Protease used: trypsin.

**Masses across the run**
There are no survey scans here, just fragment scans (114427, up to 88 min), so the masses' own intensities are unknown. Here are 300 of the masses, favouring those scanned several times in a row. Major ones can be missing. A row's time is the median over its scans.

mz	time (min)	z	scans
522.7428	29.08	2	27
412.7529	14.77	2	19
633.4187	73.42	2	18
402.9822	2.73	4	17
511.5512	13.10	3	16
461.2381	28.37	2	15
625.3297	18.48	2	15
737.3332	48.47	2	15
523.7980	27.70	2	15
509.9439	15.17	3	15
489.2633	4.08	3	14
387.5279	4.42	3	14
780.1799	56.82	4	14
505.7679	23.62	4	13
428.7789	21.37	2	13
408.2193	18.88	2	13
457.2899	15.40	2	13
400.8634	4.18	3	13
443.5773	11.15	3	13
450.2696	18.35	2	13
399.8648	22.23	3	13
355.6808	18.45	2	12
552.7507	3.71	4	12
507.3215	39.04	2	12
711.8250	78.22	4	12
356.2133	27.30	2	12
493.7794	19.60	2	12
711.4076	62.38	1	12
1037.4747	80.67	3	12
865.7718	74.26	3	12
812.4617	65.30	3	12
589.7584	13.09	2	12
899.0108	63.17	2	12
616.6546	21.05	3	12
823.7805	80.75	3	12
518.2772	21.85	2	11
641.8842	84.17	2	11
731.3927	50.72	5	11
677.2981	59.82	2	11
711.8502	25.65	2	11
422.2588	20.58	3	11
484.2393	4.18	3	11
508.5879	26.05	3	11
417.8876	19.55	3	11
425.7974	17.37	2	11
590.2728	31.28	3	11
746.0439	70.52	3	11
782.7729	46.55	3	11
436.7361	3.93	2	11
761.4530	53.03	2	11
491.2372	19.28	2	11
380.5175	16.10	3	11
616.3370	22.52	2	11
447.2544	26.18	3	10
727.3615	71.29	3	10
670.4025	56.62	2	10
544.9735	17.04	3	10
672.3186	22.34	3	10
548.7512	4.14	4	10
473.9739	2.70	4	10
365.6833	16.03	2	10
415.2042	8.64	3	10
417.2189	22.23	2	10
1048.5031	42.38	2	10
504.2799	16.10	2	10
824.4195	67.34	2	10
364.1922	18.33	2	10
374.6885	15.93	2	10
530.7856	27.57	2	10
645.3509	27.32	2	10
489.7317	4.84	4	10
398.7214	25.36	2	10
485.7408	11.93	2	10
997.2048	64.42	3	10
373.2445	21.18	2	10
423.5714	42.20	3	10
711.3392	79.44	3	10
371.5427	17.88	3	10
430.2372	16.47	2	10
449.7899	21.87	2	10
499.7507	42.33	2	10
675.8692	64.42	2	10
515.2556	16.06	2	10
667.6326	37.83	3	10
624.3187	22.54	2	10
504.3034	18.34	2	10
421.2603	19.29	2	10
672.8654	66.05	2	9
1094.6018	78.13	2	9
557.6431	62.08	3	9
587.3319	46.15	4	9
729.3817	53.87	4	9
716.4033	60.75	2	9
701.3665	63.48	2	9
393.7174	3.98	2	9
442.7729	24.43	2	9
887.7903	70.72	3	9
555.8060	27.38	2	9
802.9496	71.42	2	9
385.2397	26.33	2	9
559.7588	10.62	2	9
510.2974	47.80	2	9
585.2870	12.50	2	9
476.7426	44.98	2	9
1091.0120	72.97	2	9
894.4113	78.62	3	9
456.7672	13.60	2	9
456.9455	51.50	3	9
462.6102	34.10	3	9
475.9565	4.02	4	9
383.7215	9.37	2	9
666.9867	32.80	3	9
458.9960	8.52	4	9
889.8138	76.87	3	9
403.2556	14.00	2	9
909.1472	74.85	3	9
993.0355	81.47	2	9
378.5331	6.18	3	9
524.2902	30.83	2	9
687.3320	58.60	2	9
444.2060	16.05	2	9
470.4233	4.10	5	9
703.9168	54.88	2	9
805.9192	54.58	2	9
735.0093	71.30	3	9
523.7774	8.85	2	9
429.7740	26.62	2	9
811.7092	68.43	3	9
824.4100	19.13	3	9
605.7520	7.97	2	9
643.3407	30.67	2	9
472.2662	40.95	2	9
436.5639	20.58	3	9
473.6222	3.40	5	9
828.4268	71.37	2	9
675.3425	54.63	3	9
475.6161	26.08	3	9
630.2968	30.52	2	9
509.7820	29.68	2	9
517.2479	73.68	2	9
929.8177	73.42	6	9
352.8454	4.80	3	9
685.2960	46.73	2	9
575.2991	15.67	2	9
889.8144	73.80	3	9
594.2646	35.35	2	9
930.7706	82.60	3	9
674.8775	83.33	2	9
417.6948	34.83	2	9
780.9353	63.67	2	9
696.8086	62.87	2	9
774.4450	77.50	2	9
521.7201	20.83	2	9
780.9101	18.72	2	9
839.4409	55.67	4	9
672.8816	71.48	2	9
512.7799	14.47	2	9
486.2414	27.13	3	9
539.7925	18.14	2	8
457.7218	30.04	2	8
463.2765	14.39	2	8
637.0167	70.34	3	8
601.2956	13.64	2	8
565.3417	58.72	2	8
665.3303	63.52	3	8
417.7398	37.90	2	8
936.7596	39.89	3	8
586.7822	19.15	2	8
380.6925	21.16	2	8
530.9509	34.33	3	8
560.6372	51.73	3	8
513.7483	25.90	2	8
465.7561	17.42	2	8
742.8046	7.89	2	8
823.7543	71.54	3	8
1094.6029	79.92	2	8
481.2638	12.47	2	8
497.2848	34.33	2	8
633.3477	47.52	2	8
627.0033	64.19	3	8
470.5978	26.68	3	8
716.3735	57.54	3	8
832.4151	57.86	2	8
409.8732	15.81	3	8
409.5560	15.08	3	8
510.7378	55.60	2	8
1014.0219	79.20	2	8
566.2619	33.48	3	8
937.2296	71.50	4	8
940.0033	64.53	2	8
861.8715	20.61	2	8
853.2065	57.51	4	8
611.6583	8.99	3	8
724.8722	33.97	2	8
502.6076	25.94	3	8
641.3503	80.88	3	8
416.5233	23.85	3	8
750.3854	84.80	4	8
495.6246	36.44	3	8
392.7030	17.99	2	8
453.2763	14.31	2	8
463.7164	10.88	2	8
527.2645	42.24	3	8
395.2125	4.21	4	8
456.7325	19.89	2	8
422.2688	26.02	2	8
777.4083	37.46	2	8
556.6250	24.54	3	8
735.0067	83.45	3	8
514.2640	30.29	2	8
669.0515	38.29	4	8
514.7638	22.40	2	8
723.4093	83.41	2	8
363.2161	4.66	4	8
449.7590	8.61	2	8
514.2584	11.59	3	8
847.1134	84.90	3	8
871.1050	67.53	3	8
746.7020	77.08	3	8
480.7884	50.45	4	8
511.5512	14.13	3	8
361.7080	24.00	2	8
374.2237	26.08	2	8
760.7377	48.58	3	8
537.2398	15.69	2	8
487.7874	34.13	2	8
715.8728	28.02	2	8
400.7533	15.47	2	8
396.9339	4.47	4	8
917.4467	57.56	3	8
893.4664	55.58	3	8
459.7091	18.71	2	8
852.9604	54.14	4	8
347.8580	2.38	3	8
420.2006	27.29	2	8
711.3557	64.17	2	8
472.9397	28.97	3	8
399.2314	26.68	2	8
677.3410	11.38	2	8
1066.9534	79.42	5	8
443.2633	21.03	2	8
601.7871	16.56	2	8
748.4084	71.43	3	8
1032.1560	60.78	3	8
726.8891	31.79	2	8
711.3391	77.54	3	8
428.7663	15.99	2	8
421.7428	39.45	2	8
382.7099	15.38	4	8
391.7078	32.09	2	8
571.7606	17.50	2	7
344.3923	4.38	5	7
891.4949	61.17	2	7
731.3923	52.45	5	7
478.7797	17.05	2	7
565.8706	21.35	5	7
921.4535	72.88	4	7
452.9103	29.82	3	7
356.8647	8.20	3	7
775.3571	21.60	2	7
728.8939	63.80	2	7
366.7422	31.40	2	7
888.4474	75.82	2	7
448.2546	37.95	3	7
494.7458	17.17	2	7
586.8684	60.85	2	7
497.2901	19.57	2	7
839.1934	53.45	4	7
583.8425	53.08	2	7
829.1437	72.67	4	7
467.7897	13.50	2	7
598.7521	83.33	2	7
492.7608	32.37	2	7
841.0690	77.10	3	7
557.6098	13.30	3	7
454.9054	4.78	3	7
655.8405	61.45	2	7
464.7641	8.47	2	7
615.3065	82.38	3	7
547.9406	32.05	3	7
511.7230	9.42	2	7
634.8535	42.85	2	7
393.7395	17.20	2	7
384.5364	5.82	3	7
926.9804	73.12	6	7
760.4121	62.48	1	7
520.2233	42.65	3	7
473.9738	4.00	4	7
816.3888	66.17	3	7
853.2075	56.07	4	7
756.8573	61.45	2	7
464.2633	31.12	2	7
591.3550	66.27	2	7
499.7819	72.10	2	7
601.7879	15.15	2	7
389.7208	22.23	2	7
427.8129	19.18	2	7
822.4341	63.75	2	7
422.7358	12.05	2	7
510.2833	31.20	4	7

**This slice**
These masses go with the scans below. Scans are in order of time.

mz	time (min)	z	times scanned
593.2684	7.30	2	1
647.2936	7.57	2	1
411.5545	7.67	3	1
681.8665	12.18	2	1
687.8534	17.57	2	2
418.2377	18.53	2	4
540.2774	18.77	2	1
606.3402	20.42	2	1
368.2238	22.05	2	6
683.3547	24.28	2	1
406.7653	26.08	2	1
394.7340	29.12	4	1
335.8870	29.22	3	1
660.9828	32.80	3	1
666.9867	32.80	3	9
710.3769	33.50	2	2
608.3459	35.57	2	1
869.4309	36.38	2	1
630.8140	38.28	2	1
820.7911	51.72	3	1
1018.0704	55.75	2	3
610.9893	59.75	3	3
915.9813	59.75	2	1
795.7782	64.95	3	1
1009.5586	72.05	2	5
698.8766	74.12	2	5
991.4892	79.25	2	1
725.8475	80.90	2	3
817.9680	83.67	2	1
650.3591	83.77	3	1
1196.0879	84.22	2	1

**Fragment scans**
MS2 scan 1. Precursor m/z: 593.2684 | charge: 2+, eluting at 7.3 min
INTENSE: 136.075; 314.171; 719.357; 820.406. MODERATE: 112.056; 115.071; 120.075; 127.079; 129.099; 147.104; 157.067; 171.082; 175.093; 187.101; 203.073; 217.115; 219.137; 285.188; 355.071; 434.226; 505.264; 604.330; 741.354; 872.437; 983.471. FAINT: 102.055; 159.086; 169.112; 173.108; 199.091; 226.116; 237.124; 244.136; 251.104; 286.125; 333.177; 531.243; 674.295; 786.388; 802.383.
Labelled peaks: {"333.18": "y3 +GEK", "434.23": "y4 +T", "505.26": "y5 +A", "604.33": "y6 +V", "719.36": "y7 +D", "820.41": "y8 +T", "983.47": "y9 +Y", "102.06": "Imm-E", "136.08": "Imm-Y"}
ID: SDYTDVATGEK (confidence 0.99)

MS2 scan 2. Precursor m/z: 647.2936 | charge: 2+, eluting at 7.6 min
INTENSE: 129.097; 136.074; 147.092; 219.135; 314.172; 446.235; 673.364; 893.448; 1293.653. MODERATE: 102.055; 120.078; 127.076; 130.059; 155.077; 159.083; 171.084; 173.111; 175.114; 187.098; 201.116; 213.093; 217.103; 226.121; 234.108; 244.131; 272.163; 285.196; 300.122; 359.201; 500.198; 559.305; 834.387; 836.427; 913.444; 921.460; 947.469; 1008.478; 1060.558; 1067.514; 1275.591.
Labelled peaks: {"359.20": "y3 +SPR", "446.24": "y4 +S", "673.36": "y6 +NL", "836.43": "y7 +Y", "893.45": "y8 +G", "1008.48": "y9 +D", "136.07": "Imm-Y"}
ID: GNNDGYNLSSPR (confidence 0.99)

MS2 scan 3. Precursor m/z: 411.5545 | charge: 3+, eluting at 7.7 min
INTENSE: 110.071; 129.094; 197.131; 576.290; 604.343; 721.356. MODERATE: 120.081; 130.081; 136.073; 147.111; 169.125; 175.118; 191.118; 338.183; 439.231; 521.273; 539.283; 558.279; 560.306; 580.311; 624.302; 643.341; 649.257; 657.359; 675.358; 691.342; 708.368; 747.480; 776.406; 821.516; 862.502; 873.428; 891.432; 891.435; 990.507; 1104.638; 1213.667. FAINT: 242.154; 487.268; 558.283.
Labelled peaks: {"175.12": "y1 +R", "338.18": "y2 +Y", "439.23": "y3 +T", "576.29": "y4 +H", "675.36": "y5 +V", "776.41": "y6 +T", "891.43": "y7 +D", "990.51": "y8 +V", "558.28": "y4-H2O", "873.43": "y7-H2O", "539.28": "b5-H2O", "110.07": "Imm-H", "136.07": "Imm-Y"}
ID: QIVDTVHTYR with an M+1 precursor (confidence 0.99)

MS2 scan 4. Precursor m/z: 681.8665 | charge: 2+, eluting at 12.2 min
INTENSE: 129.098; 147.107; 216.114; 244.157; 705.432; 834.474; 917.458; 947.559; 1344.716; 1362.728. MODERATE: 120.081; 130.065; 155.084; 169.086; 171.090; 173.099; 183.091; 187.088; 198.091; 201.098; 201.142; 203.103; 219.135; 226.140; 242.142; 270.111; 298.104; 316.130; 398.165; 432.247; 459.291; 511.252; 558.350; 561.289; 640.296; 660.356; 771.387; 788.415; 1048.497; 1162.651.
Labelled peaks: {"459.29": "y4", "705.43": "y6 +FV", "834.47": "y7 +E", "947.56": "y8 +L", "1162.65": "y10 +SQ", "270.11": "b3-H2O", "398.17": "b4-H2O", "511.25": "b5-H2O", "640.30": "b6-H2O", "1362.73": "p", "120.08": "Imm-F"}
ID: EASQLEFVSKPK (confidence 0.90)

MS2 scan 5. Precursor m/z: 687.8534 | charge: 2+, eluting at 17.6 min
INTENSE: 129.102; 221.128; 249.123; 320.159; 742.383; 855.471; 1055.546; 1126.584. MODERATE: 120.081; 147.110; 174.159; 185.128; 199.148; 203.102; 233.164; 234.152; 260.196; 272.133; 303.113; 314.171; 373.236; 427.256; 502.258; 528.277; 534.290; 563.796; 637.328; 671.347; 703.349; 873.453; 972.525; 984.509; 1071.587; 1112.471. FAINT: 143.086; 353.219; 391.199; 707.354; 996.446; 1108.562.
Labelled peaks: {"147.11": "y1 +K", "534.29": "y5", "671.35": "y6 +H", "742.38": "y7 +A", "855.47": "y8 +I", "984.51": "y9 +E", "1055.55": "y10 +A", "528.28": "y10++", "1126.58": "y11 +A", "563.80": "y11++", "637.33": "y12++ +F", "249.12": "b2 +TF", "320.16": "b3 +A", "391.20": "b4 +A", "129.10": "y1-H2O", "1108.56": "y11-H2O", "221.13": "a2", "185.13": "int(IA)", "314.17": "int(AEI)", "120.08": "Imm-F"}
ID: TFAAEIAHNVSSK (confidence 0.99)

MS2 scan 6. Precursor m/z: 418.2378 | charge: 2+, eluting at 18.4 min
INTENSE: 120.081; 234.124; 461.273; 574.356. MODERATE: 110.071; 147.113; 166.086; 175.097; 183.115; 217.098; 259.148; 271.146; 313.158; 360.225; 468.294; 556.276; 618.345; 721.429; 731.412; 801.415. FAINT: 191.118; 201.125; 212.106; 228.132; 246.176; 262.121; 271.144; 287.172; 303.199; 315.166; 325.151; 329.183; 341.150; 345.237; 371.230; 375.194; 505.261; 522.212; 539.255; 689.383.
Labelled peaks: {"147.11": "y1 +K", "246.18": "y2 +V", "303.20": "y3 +G", "360.23": "y4 +G", "461.27": "y5 +T", "574.36": "y6 +L", "721.43": "y7 +F", "262.12": "b2 +NF", "234.12": "a2", "315.17": "int(TGGV)", "329.18": "int(LTGG)", "120.08": "Imm-F"}
ID: NFLTGGVK (confidence 0.99)

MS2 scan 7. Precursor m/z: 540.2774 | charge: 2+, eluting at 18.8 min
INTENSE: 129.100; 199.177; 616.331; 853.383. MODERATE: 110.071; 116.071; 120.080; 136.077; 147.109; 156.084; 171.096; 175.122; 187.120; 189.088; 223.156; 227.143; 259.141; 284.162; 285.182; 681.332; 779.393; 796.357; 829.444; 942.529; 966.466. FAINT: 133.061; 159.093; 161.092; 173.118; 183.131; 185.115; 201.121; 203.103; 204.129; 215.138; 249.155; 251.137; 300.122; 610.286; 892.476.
Labelled peaks: {"175.12": "y1 +R", "610.29": "y5", "681.33": "y6 +A", "796.36": "y7 +D", "853.38": "y8 +G", "966.47": "y9 +L", "199.18": "a2", "120.08": "Imm-F"}
ID: LLGDASNSFR (confidence 0.99)

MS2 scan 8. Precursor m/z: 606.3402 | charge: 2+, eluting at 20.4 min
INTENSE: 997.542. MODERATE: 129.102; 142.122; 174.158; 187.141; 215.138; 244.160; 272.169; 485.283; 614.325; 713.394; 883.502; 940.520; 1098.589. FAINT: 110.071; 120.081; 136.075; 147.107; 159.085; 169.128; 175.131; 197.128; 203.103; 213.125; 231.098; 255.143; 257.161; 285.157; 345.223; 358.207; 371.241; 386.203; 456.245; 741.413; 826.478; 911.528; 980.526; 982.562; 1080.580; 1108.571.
Labelled peaks: {"272.17": "y2 +PR", "371.24": "y3 +V", "485.28": "y4 +N", "614.33": "y5 +E", "713.39": "y6 +V", "826.48": "y7 +L", "883.50": "y8 +G", "997.54": "y10 +GG", "1098.59": "y11 +T", "215.14": "b2 +IT", "386.20": "b5 +GGG", "255.14": "y2-NH3", "1080.58": "y11-H2O", "197.13": "b2-H2O", "187.14": "a2", "358.21": "a5", "285.16": "int(GGGL)", "456.25": "int(LVEN)"}
ID: ITGGGLVENVPR (confidence 0.99)

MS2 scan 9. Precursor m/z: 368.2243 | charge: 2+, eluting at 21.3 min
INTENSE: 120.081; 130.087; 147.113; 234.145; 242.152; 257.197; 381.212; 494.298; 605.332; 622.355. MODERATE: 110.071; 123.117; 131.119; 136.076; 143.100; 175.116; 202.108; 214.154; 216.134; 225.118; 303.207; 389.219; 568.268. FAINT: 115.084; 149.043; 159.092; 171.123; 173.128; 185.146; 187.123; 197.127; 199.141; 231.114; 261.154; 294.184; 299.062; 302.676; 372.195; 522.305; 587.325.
Labelled peaks: {"147.11": "y1 +K", "381.21": "y3 +YA", "622.36": "y6 +AVA", "130.09": "y1-NH3", "605.33": "y6-NH3", "242.15": "int(AVA)", "136.08": "Imm-Y"}
ID: LAVAYAK (confidence 0.45); or ALGLFSK (confidence 0.05)
Another sequence also explains some of the peaks.

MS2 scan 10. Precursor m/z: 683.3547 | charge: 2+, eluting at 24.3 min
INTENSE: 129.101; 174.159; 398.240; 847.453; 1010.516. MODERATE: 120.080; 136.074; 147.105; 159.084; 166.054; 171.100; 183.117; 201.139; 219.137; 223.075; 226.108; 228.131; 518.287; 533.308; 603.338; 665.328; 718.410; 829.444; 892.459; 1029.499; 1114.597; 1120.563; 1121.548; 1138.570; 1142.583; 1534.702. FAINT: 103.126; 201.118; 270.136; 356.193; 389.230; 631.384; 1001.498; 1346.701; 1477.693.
Labelled peaks: {"518.29": "y4", "631.38": "y5 +I", "718.41": "y6 +S", "847.45": "y7 +E", "1010.52": "y8 +Y", "1138.57": "y9 +Q", "228.13": "b2 +LN", "356.19": "b3 +Q", "829.44": "y7-H2O", "1120.56": "y9-H2O", "1121.55": "y9-NH3", "136.07": "Imm-Y"}
ID: LNQYESIELTR (confidence 0.99)

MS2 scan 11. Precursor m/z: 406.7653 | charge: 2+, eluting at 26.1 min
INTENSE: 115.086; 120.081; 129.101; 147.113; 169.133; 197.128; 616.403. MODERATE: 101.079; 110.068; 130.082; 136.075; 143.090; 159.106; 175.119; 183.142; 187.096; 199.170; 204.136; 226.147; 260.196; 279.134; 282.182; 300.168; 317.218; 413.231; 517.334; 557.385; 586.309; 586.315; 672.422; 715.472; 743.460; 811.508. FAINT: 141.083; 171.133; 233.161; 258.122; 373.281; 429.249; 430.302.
Labelled peaks: {"147.11": "y1 +K", "204.14": "y2 +G", "317.22": "y3 +L", "430.30": "y4 +I", "517.33": "y5 +S", "616.40": "y6 +V", "715.47": "y7 +V", "197.13": "b2 +PV", "129.10": "y1-H2O", "169.13": "a2"}
ID: PVVSILGK (confidence 0.99)

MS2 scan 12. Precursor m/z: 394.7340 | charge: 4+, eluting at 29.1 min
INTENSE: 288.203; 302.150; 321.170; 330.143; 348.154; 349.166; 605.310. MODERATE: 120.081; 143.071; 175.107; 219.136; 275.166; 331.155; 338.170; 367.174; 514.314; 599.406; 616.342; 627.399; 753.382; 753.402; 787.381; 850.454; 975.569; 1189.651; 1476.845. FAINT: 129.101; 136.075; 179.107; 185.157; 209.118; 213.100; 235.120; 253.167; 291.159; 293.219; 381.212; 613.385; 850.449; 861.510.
Labelled peaks: {"288.20": "y2 +IR", "616.34": "y5 +NVD", "753.40": "y6 +H", "850.45": "y7 +P", "1476.85": "y12", "613.39": "b5", "1189.65": "y10-H2O", "120.08": "Imm-F"}
ID: VLRPFLPHNVDIR (confidence 0.99)

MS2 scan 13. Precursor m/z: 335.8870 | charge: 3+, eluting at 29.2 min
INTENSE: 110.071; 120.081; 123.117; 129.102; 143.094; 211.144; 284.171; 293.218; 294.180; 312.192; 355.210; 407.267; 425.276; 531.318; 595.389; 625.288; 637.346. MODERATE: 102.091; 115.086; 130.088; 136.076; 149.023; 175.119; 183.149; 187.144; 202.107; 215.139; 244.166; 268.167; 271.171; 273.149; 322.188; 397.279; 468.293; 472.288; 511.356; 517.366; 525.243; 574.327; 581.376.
Labelled peaks: {"284.17": "y2 +HK", "355.21": "y3 +A", "468.29": "y4 +L", "581.38": "y5 +L", "211.14": "b2 +PL", "312.19": "b3 +T", "425.28": "b4 +I", "129.10": "y1-H2O", "130.09": "y1-NH3", "294.18": "b3-H2O", "407.27": "b4-H2O", "183.15": "a2", "397.28": "a4", "322.19": "int(LAH)", "110.07": "Imm-H"}
ID: PLTILLAHK (confidence 0.98)

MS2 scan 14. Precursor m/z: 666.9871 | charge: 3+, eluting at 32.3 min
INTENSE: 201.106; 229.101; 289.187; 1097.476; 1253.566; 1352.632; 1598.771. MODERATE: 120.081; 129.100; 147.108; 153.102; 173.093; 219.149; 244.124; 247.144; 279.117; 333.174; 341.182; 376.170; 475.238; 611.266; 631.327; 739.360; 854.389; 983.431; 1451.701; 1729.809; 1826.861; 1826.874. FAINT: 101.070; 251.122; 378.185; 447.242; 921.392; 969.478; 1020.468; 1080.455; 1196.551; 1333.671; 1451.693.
Labelled peaks: {"333.17": "y3 +GEK", "611.27": "y5 +YN(deam)", "739.36": "y6 +K", "854.39": "y7 +D", "983.43": "y8 +E", "1097.48": "y9 +N", "1196.55": "y10 +V", "1253.57": "y11 +G", "1352.63": "y12 +V", "1451.70": "y13 +V", "1598.77": "y14 +F", "1729.81": "y15 +M", "1826.86": "y16 +P", "173.09": "b2 +TA", "1080.46": "y9-NH3", "201.11": "int(PM-CO)", "219.15": "int(FV-CO)", "229.10": "int(PM)", "247.14": "int(FV)", "251.12": "int(MF-CO)", "279.12": "int(MF)", "376.17": "int(PMF)", "378.19": "int(MFV)", "475.24": "int(PMFV)", "631.33": "int(PMFVVG)", "120.08": "Imm-F"}
ID: TAPMFVVGVNEDKYN(deam)GEK (confidence 0.98)

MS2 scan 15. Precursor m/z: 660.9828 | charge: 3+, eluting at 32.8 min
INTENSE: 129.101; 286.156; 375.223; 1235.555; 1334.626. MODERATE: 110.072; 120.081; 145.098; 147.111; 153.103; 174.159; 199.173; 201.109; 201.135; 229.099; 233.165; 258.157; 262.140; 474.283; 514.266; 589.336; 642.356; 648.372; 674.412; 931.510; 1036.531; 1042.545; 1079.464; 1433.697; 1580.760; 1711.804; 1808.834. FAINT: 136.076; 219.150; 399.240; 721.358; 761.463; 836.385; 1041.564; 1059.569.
Compared with scan 14, the neutral mass is about 18.01 Da lighter. Moved by the same mass: that scan's y6 to 721.36, y7 to 836.39, y9 to 1079.46, y11 to 1235.56, y12 to 1334.63.
Labelled peaks: {"147.11": "y1 +K", "721.36": "y6", "836.39": "y7 +D", "1079.46": "y9 +NE", "1235.56": "y11 +GV", "1334.63": "y12 +V", "1433.70": "y13 +V", "1580.76": "y14 +F", "1711.80": "y15 +M", "1808.83": "y16 +P", "129.10": "y1-H2O", "145.10": "a2", "120.08": "Imm-F", "136.08": "Imm-Y"}
ID: TAPMFVVGVNEDKYN(-nh3)GEK (confidence 0.70)

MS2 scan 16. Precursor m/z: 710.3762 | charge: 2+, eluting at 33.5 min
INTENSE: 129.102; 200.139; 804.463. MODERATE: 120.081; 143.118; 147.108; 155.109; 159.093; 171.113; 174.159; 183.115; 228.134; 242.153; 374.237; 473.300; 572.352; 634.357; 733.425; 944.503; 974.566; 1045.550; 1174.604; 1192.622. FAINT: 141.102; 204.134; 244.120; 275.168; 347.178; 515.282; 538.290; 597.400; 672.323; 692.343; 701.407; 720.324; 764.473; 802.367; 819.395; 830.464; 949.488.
Labelled peaks: {"275.17": "y2 +QK", "374.24": "y3 +V", "473.30": "y4 +V", "701.41": "y6 +EV", "830.46": "y7 +E", "944.50": "y8 +N", "1045.55": "y9 +T", "1192.62": "y10 +F", "228.13": "b2 +NI", "129.10": "y1-H2O", "1174.60": "y10-H2O", "200.14": "a2", "120.08": "Imm-F"}
ID: NIFTNEEVVVQK (confidence 0.99)

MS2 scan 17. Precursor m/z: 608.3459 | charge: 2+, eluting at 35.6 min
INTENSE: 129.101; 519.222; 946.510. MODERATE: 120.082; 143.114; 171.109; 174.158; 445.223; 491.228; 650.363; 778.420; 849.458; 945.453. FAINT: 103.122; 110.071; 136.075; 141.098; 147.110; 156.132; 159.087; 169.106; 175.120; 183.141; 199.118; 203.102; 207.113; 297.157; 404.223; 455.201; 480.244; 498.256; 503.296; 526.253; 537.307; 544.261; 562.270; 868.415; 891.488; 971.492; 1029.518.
Labelled peaks: {"175.12": "y1 +R", "404.22": "y3 +QT", "503.30": "y4 +V", "650.36": "y5 +F", "778.42": "y6 +Q", "849.46": "y7 +A", "946.51": "y8 +P", "297.16": "int(PAQ)", "120.08": "Imm-F"}
ID: GIVPAQFVQTR (confidence 0.99)

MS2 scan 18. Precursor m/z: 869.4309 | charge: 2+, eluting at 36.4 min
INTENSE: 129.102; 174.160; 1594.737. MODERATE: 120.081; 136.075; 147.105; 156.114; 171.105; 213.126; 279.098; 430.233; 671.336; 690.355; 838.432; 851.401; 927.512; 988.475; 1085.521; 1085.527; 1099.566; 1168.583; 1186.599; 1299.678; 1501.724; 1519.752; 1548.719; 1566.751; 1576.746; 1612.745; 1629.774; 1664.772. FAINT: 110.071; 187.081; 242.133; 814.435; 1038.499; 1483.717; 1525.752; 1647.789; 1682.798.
Labelled peaks: {"814.44": "b7", "927.51": "b8 +I", "1099.57": "b10 +GD", "1186.60": "b11 +S", "1299.68": "b12 +I", "1168.58": "b11-H2O", "136.08": "Imm-Y"}
ID: KVLENTEIGDSIYDAA (confidence 0.90)

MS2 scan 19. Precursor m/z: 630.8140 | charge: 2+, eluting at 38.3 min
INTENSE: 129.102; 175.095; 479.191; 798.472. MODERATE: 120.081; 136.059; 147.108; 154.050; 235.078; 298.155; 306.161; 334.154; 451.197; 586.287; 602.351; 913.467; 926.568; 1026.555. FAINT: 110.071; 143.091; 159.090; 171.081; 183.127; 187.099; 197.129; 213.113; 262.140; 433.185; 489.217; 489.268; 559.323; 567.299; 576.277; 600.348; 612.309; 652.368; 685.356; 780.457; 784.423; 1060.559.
Labelled peaks: {"586.29": "y4", "685.36": "y5 +V", "784.42": "y6 +V", "913.47": "y7 +E", "1026.56": "y8 +L", "235.08": "b2 +SM(ox)", "576.28": "b5 +LEV", "129.10": "y1-H2O", "120.08": "Imm-F"}
ID: SM(ox)LEVVYFEK (confidence 0.99)

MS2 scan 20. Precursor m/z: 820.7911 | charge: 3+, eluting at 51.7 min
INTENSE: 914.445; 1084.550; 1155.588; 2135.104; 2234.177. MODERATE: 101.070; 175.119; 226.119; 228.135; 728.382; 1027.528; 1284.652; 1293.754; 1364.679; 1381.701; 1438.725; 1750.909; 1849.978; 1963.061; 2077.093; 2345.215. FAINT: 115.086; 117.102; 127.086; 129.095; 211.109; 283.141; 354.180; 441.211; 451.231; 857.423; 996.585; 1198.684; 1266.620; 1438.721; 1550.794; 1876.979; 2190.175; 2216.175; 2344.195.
Labelled peaks: {"175.12": "y1 +R", "996.59": "y10", "1293.75": "y13 +PVT", "1876.98": "y18", "2077.09": "y20 +SL", "2190.18": "y21 +L"}
ID: LGVLSLSEETHPVTPPALSAATLR with an M+1 precursor (confidence 0.70)

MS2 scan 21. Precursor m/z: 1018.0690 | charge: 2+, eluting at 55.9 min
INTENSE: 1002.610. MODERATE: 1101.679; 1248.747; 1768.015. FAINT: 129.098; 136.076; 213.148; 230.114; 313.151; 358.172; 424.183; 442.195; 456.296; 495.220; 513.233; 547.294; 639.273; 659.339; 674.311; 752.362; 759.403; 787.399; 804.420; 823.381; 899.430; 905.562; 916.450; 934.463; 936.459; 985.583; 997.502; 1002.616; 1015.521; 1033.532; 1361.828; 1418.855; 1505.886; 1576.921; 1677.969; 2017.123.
Labelled peaks: {"456.30": "y4", "905.56": "y9", "1002.61": "y10 +P", "1101.68": "y11 +V", "1248.75": "y12 +F", "1361.83": "y13 +I", "1418.86": "y14 +G", "1505.89": "y15 +S", "1576.92": "y16 +A", "1677.97": "y17 +T", "230.11": "b2 +QT", "358.17": "b4 +GA", "674.31": "b8", "787.40": "b9 +I", "934.46": "b10 +F", "1033.53": "b11 +V", "985.58": "y10-NH3", "442.20": "b5-NH3", "513.23": "b6-NH3", "916.45": "b10-H2O", "1015.52": "b11-H2O", "759.40": "a9"}
ID: QTGATASGIFVPPPIAAPAIR (confidence 0.99)

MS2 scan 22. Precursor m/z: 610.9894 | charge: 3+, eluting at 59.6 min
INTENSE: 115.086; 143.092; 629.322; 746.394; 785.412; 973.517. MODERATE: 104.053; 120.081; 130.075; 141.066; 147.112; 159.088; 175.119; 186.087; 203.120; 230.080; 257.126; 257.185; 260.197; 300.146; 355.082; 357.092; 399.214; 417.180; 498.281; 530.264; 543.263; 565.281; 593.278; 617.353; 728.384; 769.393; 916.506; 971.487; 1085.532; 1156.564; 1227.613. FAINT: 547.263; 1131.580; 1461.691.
Labelled peaks: {"147.11": "y1 +K", "260.20": "y2 +I", "617.35": "y5 +EDI", "746.39": "y6 +E", "916.51": "y8 +GI", "973.52": "y9 +G", "1131.58": "y11 +SA", "417.18": "b4", "530.26": "b5 +I", "728.38": "y6-H2O", "769.39": "b8-H2O", "203.12": "a2", "186.09": "int(AGG)", "104.05": "Imm-M"}
ID: MVDAIVASAGGIEEDIIK (confidence 0.99)
Apparently also in the isolation window: AANDSFAANWGVMVSHR [z=3] - y1 175.12, b3 257.13, y4 498.28, y5 629.32, y7 785.41, y8 971.49, y9 1085.53, y10 1156.56

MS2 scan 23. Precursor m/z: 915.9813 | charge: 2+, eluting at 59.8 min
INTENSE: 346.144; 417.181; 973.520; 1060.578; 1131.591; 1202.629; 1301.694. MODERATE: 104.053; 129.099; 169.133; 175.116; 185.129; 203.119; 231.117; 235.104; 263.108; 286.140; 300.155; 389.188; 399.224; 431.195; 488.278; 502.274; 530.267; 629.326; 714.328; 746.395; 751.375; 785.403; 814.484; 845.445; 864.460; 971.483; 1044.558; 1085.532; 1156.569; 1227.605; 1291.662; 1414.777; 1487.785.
The same neutral mass as scan 22, in a different charge state and at about the same time. Shared peaks include scan 22's b4, b5, y6, y9 and y11.
Labelled peaks: {"746.40": "y6", "973.52": "y9 +GGI", "1044.56": "y10 +A", "1131.59": "y11 +S", "1202.63": "y12 +A", "1301.69": "y13 +V", "1414.78": "y14 +I", "231.12": "b2 +MV", "346.14": "b3 +D", "417.18": "b4 +A", "530.27": "b5 +I", "203.12": "a2", "389.19": "a4", "502.27": "a5", "185.13": "int(AI)", "286.14": "int(VDA)", "300.16": "int(DAI)", "399.22": "int(VDAI)", "104.05": "Imm-M"}
ID: MVDAIVASAGGIEEDIIK (confidence 0.99)

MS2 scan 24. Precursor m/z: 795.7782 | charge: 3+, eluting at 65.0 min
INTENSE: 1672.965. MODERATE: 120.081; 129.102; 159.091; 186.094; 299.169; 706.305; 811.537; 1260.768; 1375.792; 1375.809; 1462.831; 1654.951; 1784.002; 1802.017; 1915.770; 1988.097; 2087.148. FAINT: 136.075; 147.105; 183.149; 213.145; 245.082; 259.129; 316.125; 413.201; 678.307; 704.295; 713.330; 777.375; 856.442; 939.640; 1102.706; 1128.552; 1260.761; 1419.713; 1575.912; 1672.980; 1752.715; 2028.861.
Labelled peaks: {"811.54": "y7", "939.64": "y8 +K", "1102.71": "y9 +Y", "1260.77": "y11 +GT", "1375.79": "y12 +N(deam)", "1462.83": "y13 +S", "1575.91": "y14 +L", "1672.97": "y15 +P", "1802.02": "y16 +E", "1988.10": "y17 +W", "2087.15": "y18 +V", "299.17": "b3 +NAI", "1654.95": "y15-H2O", "1784.00": "y16-H2O", "413.20": "int(PLSN(deam))", "136.08": "Imm-Y", "159.09": "Imm-W"}
ID: NAIVWEPLSN(deam)GTYKPTLVLLR (confidence 0.99)

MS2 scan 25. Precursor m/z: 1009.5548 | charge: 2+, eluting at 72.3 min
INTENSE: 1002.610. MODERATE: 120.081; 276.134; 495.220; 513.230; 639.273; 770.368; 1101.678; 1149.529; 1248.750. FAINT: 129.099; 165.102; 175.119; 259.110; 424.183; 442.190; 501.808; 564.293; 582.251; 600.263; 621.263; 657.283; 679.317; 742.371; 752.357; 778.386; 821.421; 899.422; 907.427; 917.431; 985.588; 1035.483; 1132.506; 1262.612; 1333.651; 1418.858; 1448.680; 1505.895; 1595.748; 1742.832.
Compared with scan 21, this peptide measures about 17.03 Da lighter. The peaks in common include that scan's y10, y11, y12, y14 and y15. Shifted by that mass: scan 21's b8 to 657.28, b9 to 770.37, b10 to 917.43.
Labelled peaks: {"175.12": "y1 +R", "1002.61": "y10", "501.81": "y10++", "1101.68": "y11 +V", "1248.75": "y12 +F", "1418.86": "y14 +GI", "1505.90": "y15 +S", "442.19": "b5", "513.23": "b6 +A", "600.26": "b7 +S", "657.28": "b8 +G", "770.37": "b9 +I", "917.43": "b10 +F", "985.59": "y10-NH3", "424.18": "b5-H2O", "495.22": "b6-H2O", "582.25": "b7-H2O", "639.27": "b8-H2O", "752.36": "b9-H2O", "899.42": "b10-H2O", "742.37": "a9", "120.08": "Imm-F"}
ID: (pyro)-QTGATASGIFVPPPIAAPAIR (confidence 0.90)

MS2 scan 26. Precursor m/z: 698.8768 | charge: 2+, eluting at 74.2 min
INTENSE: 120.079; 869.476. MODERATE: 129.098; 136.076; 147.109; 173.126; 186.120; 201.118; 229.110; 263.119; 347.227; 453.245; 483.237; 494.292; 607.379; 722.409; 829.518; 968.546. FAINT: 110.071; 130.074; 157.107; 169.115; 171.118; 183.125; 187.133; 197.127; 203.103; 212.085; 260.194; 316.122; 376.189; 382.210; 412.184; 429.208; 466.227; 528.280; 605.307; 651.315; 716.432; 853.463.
Labelled peaks: {"260.19": "y2 +LK", "347.23": "y3 +S", "494.29": "y4 +F", "607.38": "y5 +L", "722.41": "y6 +D", "869.48": "y7 +F", "968.55": "y8 +V", "429.21": "b4", "528.28": "b5 +V", "412.18": "b4-NH3", "173.13": "a2", "316.12": "int(SNN)", "120.08": "Imm-F"}
ID: LSNNVFDLFSLK (confidence 0.99)

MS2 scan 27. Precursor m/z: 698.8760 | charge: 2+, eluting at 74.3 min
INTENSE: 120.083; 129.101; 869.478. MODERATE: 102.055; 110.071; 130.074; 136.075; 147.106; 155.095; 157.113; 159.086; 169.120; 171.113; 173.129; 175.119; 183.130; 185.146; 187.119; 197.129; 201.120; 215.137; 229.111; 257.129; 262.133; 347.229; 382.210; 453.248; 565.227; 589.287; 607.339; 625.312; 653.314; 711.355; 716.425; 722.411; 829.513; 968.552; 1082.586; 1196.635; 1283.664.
The same precursor as scan 26 and at about the same time. Shared peaks include that scan's y3, y6, y7 and y8.
Labelled peaks: {"347.23": "y3 +SLK", "722.41": "y6 +DLF", "869.48": "y7 +F", "968.55": "y8 +V", "1082.59": "y9 +N", "1196.64": "y10 +N", "1283.66": "y11 +S", "201.12": "b2 +LS", "129.10": "y1-H2O", "173.13": "a2", "120.08": "Imm-F"}
ID: LSNNVFDLFSLK (confidence 0.99)

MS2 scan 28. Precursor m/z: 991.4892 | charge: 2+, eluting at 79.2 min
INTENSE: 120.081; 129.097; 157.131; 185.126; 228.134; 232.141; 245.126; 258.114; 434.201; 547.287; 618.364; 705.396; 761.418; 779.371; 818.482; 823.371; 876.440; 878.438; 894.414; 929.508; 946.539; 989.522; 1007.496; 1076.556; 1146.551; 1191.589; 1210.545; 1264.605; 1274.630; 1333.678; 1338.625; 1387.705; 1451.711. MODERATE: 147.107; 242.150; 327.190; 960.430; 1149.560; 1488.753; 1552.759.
Labelled peaks: {"232.14": "y2 +GR", "434.20": "y4 +SD", "547.29": "y5 +I", "761.42": "y7 +TL", "876.44": "y8 +D", "989.52": "y9 +L", "1076.56": "y10 +S", "1191.59": "y11 +D", "1338.63": "y12 +M(ox)", "1451.71": "y13 +L", "1552.76": "y14 +T", "1274.63": "y12-CH4SO", "1387.71": "y13-CH4SO", "1488.75": "y14-CH4SO", "242.15": "int(LGA)"}
ID: STLGATLM(ox)DSLDTLISDGR (confidence 0.99)
Apparently also in the isolation window: GVMGYTEDAVVSSDFLGDTHSSIFDAAAGIQLSPQFVK [z=4] - y5 618.36, y6 705.40, y7 818.48, y8 946.54

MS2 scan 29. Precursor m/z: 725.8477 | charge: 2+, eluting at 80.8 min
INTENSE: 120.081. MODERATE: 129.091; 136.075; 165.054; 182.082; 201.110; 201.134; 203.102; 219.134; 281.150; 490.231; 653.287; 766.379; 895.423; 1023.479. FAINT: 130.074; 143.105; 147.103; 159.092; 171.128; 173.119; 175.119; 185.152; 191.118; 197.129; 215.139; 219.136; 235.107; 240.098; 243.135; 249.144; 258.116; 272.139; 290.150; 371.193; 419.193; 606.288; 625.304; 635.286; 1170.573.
Labelled peaks: {"182.08": "y1 +Y", "281.15": "y2 +V", "290.15": "b3 +FAA", "419.19": "b4 +E", "490.23": "b5 +A", "653.29": "b6 +Y", "766.38": "b7 +L", "895.42": "b8 +E", "1023.48": "b9 +Q", "272.14": "b3-H2O", "635.29": "b6-H2O", "191.12": "a2", "215.14": "int(LE-CO)", "235.11": "int(AY)", "243.14": "int(LE)", "371.19": "int(LEQ)", "120.08": "Imm-F", "136.08": "Imm-Y"}
ID: FAAEAYLEQFVY (confidence 0.99)

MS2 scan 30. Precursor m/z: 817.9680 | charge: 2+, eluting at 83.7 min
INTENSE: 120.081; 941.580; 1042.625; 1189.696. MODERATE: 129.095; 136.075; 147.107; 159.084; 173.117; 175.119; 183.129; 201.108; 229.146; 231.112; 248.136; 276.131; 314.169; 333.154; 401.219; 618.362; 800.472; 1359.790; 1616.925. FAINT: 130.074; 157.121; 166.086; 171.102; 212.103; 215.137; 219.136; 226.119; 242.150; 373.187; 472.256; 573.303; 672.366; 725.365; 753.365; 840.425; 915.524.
Labelled peaks: {"175.12": "y1 +R", "941.58": "y8", "1042.63": "y9 +T", "1189.70": "y10 +F", "276.13": "b2 +QF", "333.15": "b3 +G", "248.14": "a2", "215.14": "int(TI)", "242.15": "int(IQ)", "120.08": "Imm-F"}
ID: QFGLFTPIQTILTR (confidence 0.99)

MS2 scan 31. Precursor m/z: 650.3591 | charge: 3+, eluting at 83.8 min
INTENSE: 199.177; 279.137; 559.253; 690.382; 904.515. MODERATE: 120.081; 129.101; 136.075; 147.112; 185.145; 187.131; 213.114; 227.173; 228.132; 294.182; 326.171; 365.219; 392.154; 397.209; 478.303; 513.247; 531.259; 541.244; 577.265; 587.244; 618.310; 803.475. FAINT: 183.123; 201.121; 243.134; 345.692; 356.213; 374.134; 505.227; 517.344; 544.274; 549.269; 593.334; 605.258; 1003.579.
Labelled peaks: {"147.11": "y1 +K", "294.18": "y2 +F", "365.22": "y3 +A", "478.30": "y4 +L", "593.33": "y5 +D", "690.38": "y6 +P", "345.69": "y6++", "803.48": "y7 +I", "904.52": "y8 +T", "1003.58": "y9 +V", "227.17": "b2 +LI", "356.21": "b3 +E", "618.31": "b5 +FD", "129.10": "y1-H2O", "199.18": "a2", "228.13": "int(LN)", "243.13": "int(IE)", "326.17": "int(IPD)", "397.21": "int(PDLA)", "505.23": "int(IEFD)", "544.27": "int(PDLAF)", "120.08": "Imm-F"}
ID: LIEFDLNTVTIPDLAFK (confidence 0.99)

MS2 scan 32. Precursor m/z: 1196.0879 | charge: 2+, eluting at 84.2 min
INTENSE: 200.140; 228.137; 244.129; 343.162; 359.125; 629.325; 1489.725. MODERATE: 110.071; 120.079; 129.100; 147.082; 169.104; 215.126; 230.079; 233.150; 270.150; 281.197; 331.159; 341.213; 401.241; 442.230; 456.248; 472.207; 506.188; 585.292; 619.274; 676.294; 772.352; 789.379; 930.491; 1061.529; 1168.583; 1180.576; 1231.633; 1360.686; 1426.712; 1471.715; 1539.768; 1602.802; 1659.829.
Labelled peaks: {"629.33": "y6", "930.49": "y9 +TTV", "1061.53": "y10 +M", "1231.63": "y12 +GL", "1360.69": "y13 +E", "1489.73": "y14 +E", "1602.80": "y15 +I", "1659.83": "y16 +G", "341.21": "b3 +IIN", "456.25": "b4 +D", "585.29": "b5 +E", "789.38": "b7 +FG", "1471.72": "y14-H2O", "772.35": "b7-NH3", "343.16": "int(IND)", "472.21": "int(INDE)", "506.19": "int(NDEF)", "110.07": "Imm-H", "120.08": "Imm-F"}
ID: IINDEFGIEEGLMTTVHSITAT (confidence 0.98)

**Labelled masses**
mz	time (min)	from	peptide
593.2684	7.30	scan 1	SDYTDVATGEK
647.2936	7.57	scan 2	GNNDGYNLSSPR
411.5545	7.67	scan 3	QIVDTVHTYR with an M+1 precursor
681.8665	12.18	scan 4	EASQLEFVSKPK
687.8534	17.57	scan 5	TFAAEIAHNVSSK
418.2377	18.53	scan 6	NFLTGGVK
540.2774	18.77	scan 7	LLGDASNSFR
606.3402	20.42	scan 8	ITGGGLVENVPR
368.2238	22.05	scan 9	LAVAYAK (only a guess)
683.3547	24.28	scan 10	LNQYESIELTR
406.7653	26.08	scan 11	PVVSILGK
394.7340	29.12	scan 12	VLRPFLPHNVDIR
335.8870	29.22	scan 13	PLTILLAHK
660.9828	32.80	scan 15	TAPMFVVGVNEDKYN(-nh3)GEK (uncertain)
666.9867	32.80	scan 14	TAPMFVVGVNEDKYN(deam)GEK
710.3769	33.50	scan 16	NIFTNEEVVVQK
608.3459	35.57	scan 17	GIVPAQFVQTR
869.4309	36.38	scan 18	KVLENTEIGDSIYDAA
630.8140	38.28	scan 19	SM(ox)LEVVYFEK
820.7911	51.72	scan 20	LGVLSLSEETHPVTPPALSAATLR with an M+1 precursor (uncertain)
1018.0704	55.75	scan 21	QTGATASGIFVPPPIAAPAIR
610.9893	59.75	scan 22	MVDAIVASAGGIEEDIIK
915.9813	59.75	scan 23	MVDAIVASAGGIEEDIIK
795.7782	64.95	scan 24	NAIVWEPLSN(deam)GTYKPTLVLLR
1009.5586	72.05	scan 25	(pyro)-QTGATASGIFVPPPIAAPAIR
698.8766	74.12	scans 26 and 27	LSNNVFDLFSLK
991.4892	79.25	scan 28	STLGATLM(ox)DSLDTLISDGR
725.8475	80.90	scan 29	FAAEAYLEQFVY
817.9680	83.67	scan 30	QFGLFTPIQTILTR
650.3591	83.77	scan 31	LIEFDLNTVTIPDLAFK
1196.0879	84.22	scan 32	IINDEFGIEEGLMTTVHSITAT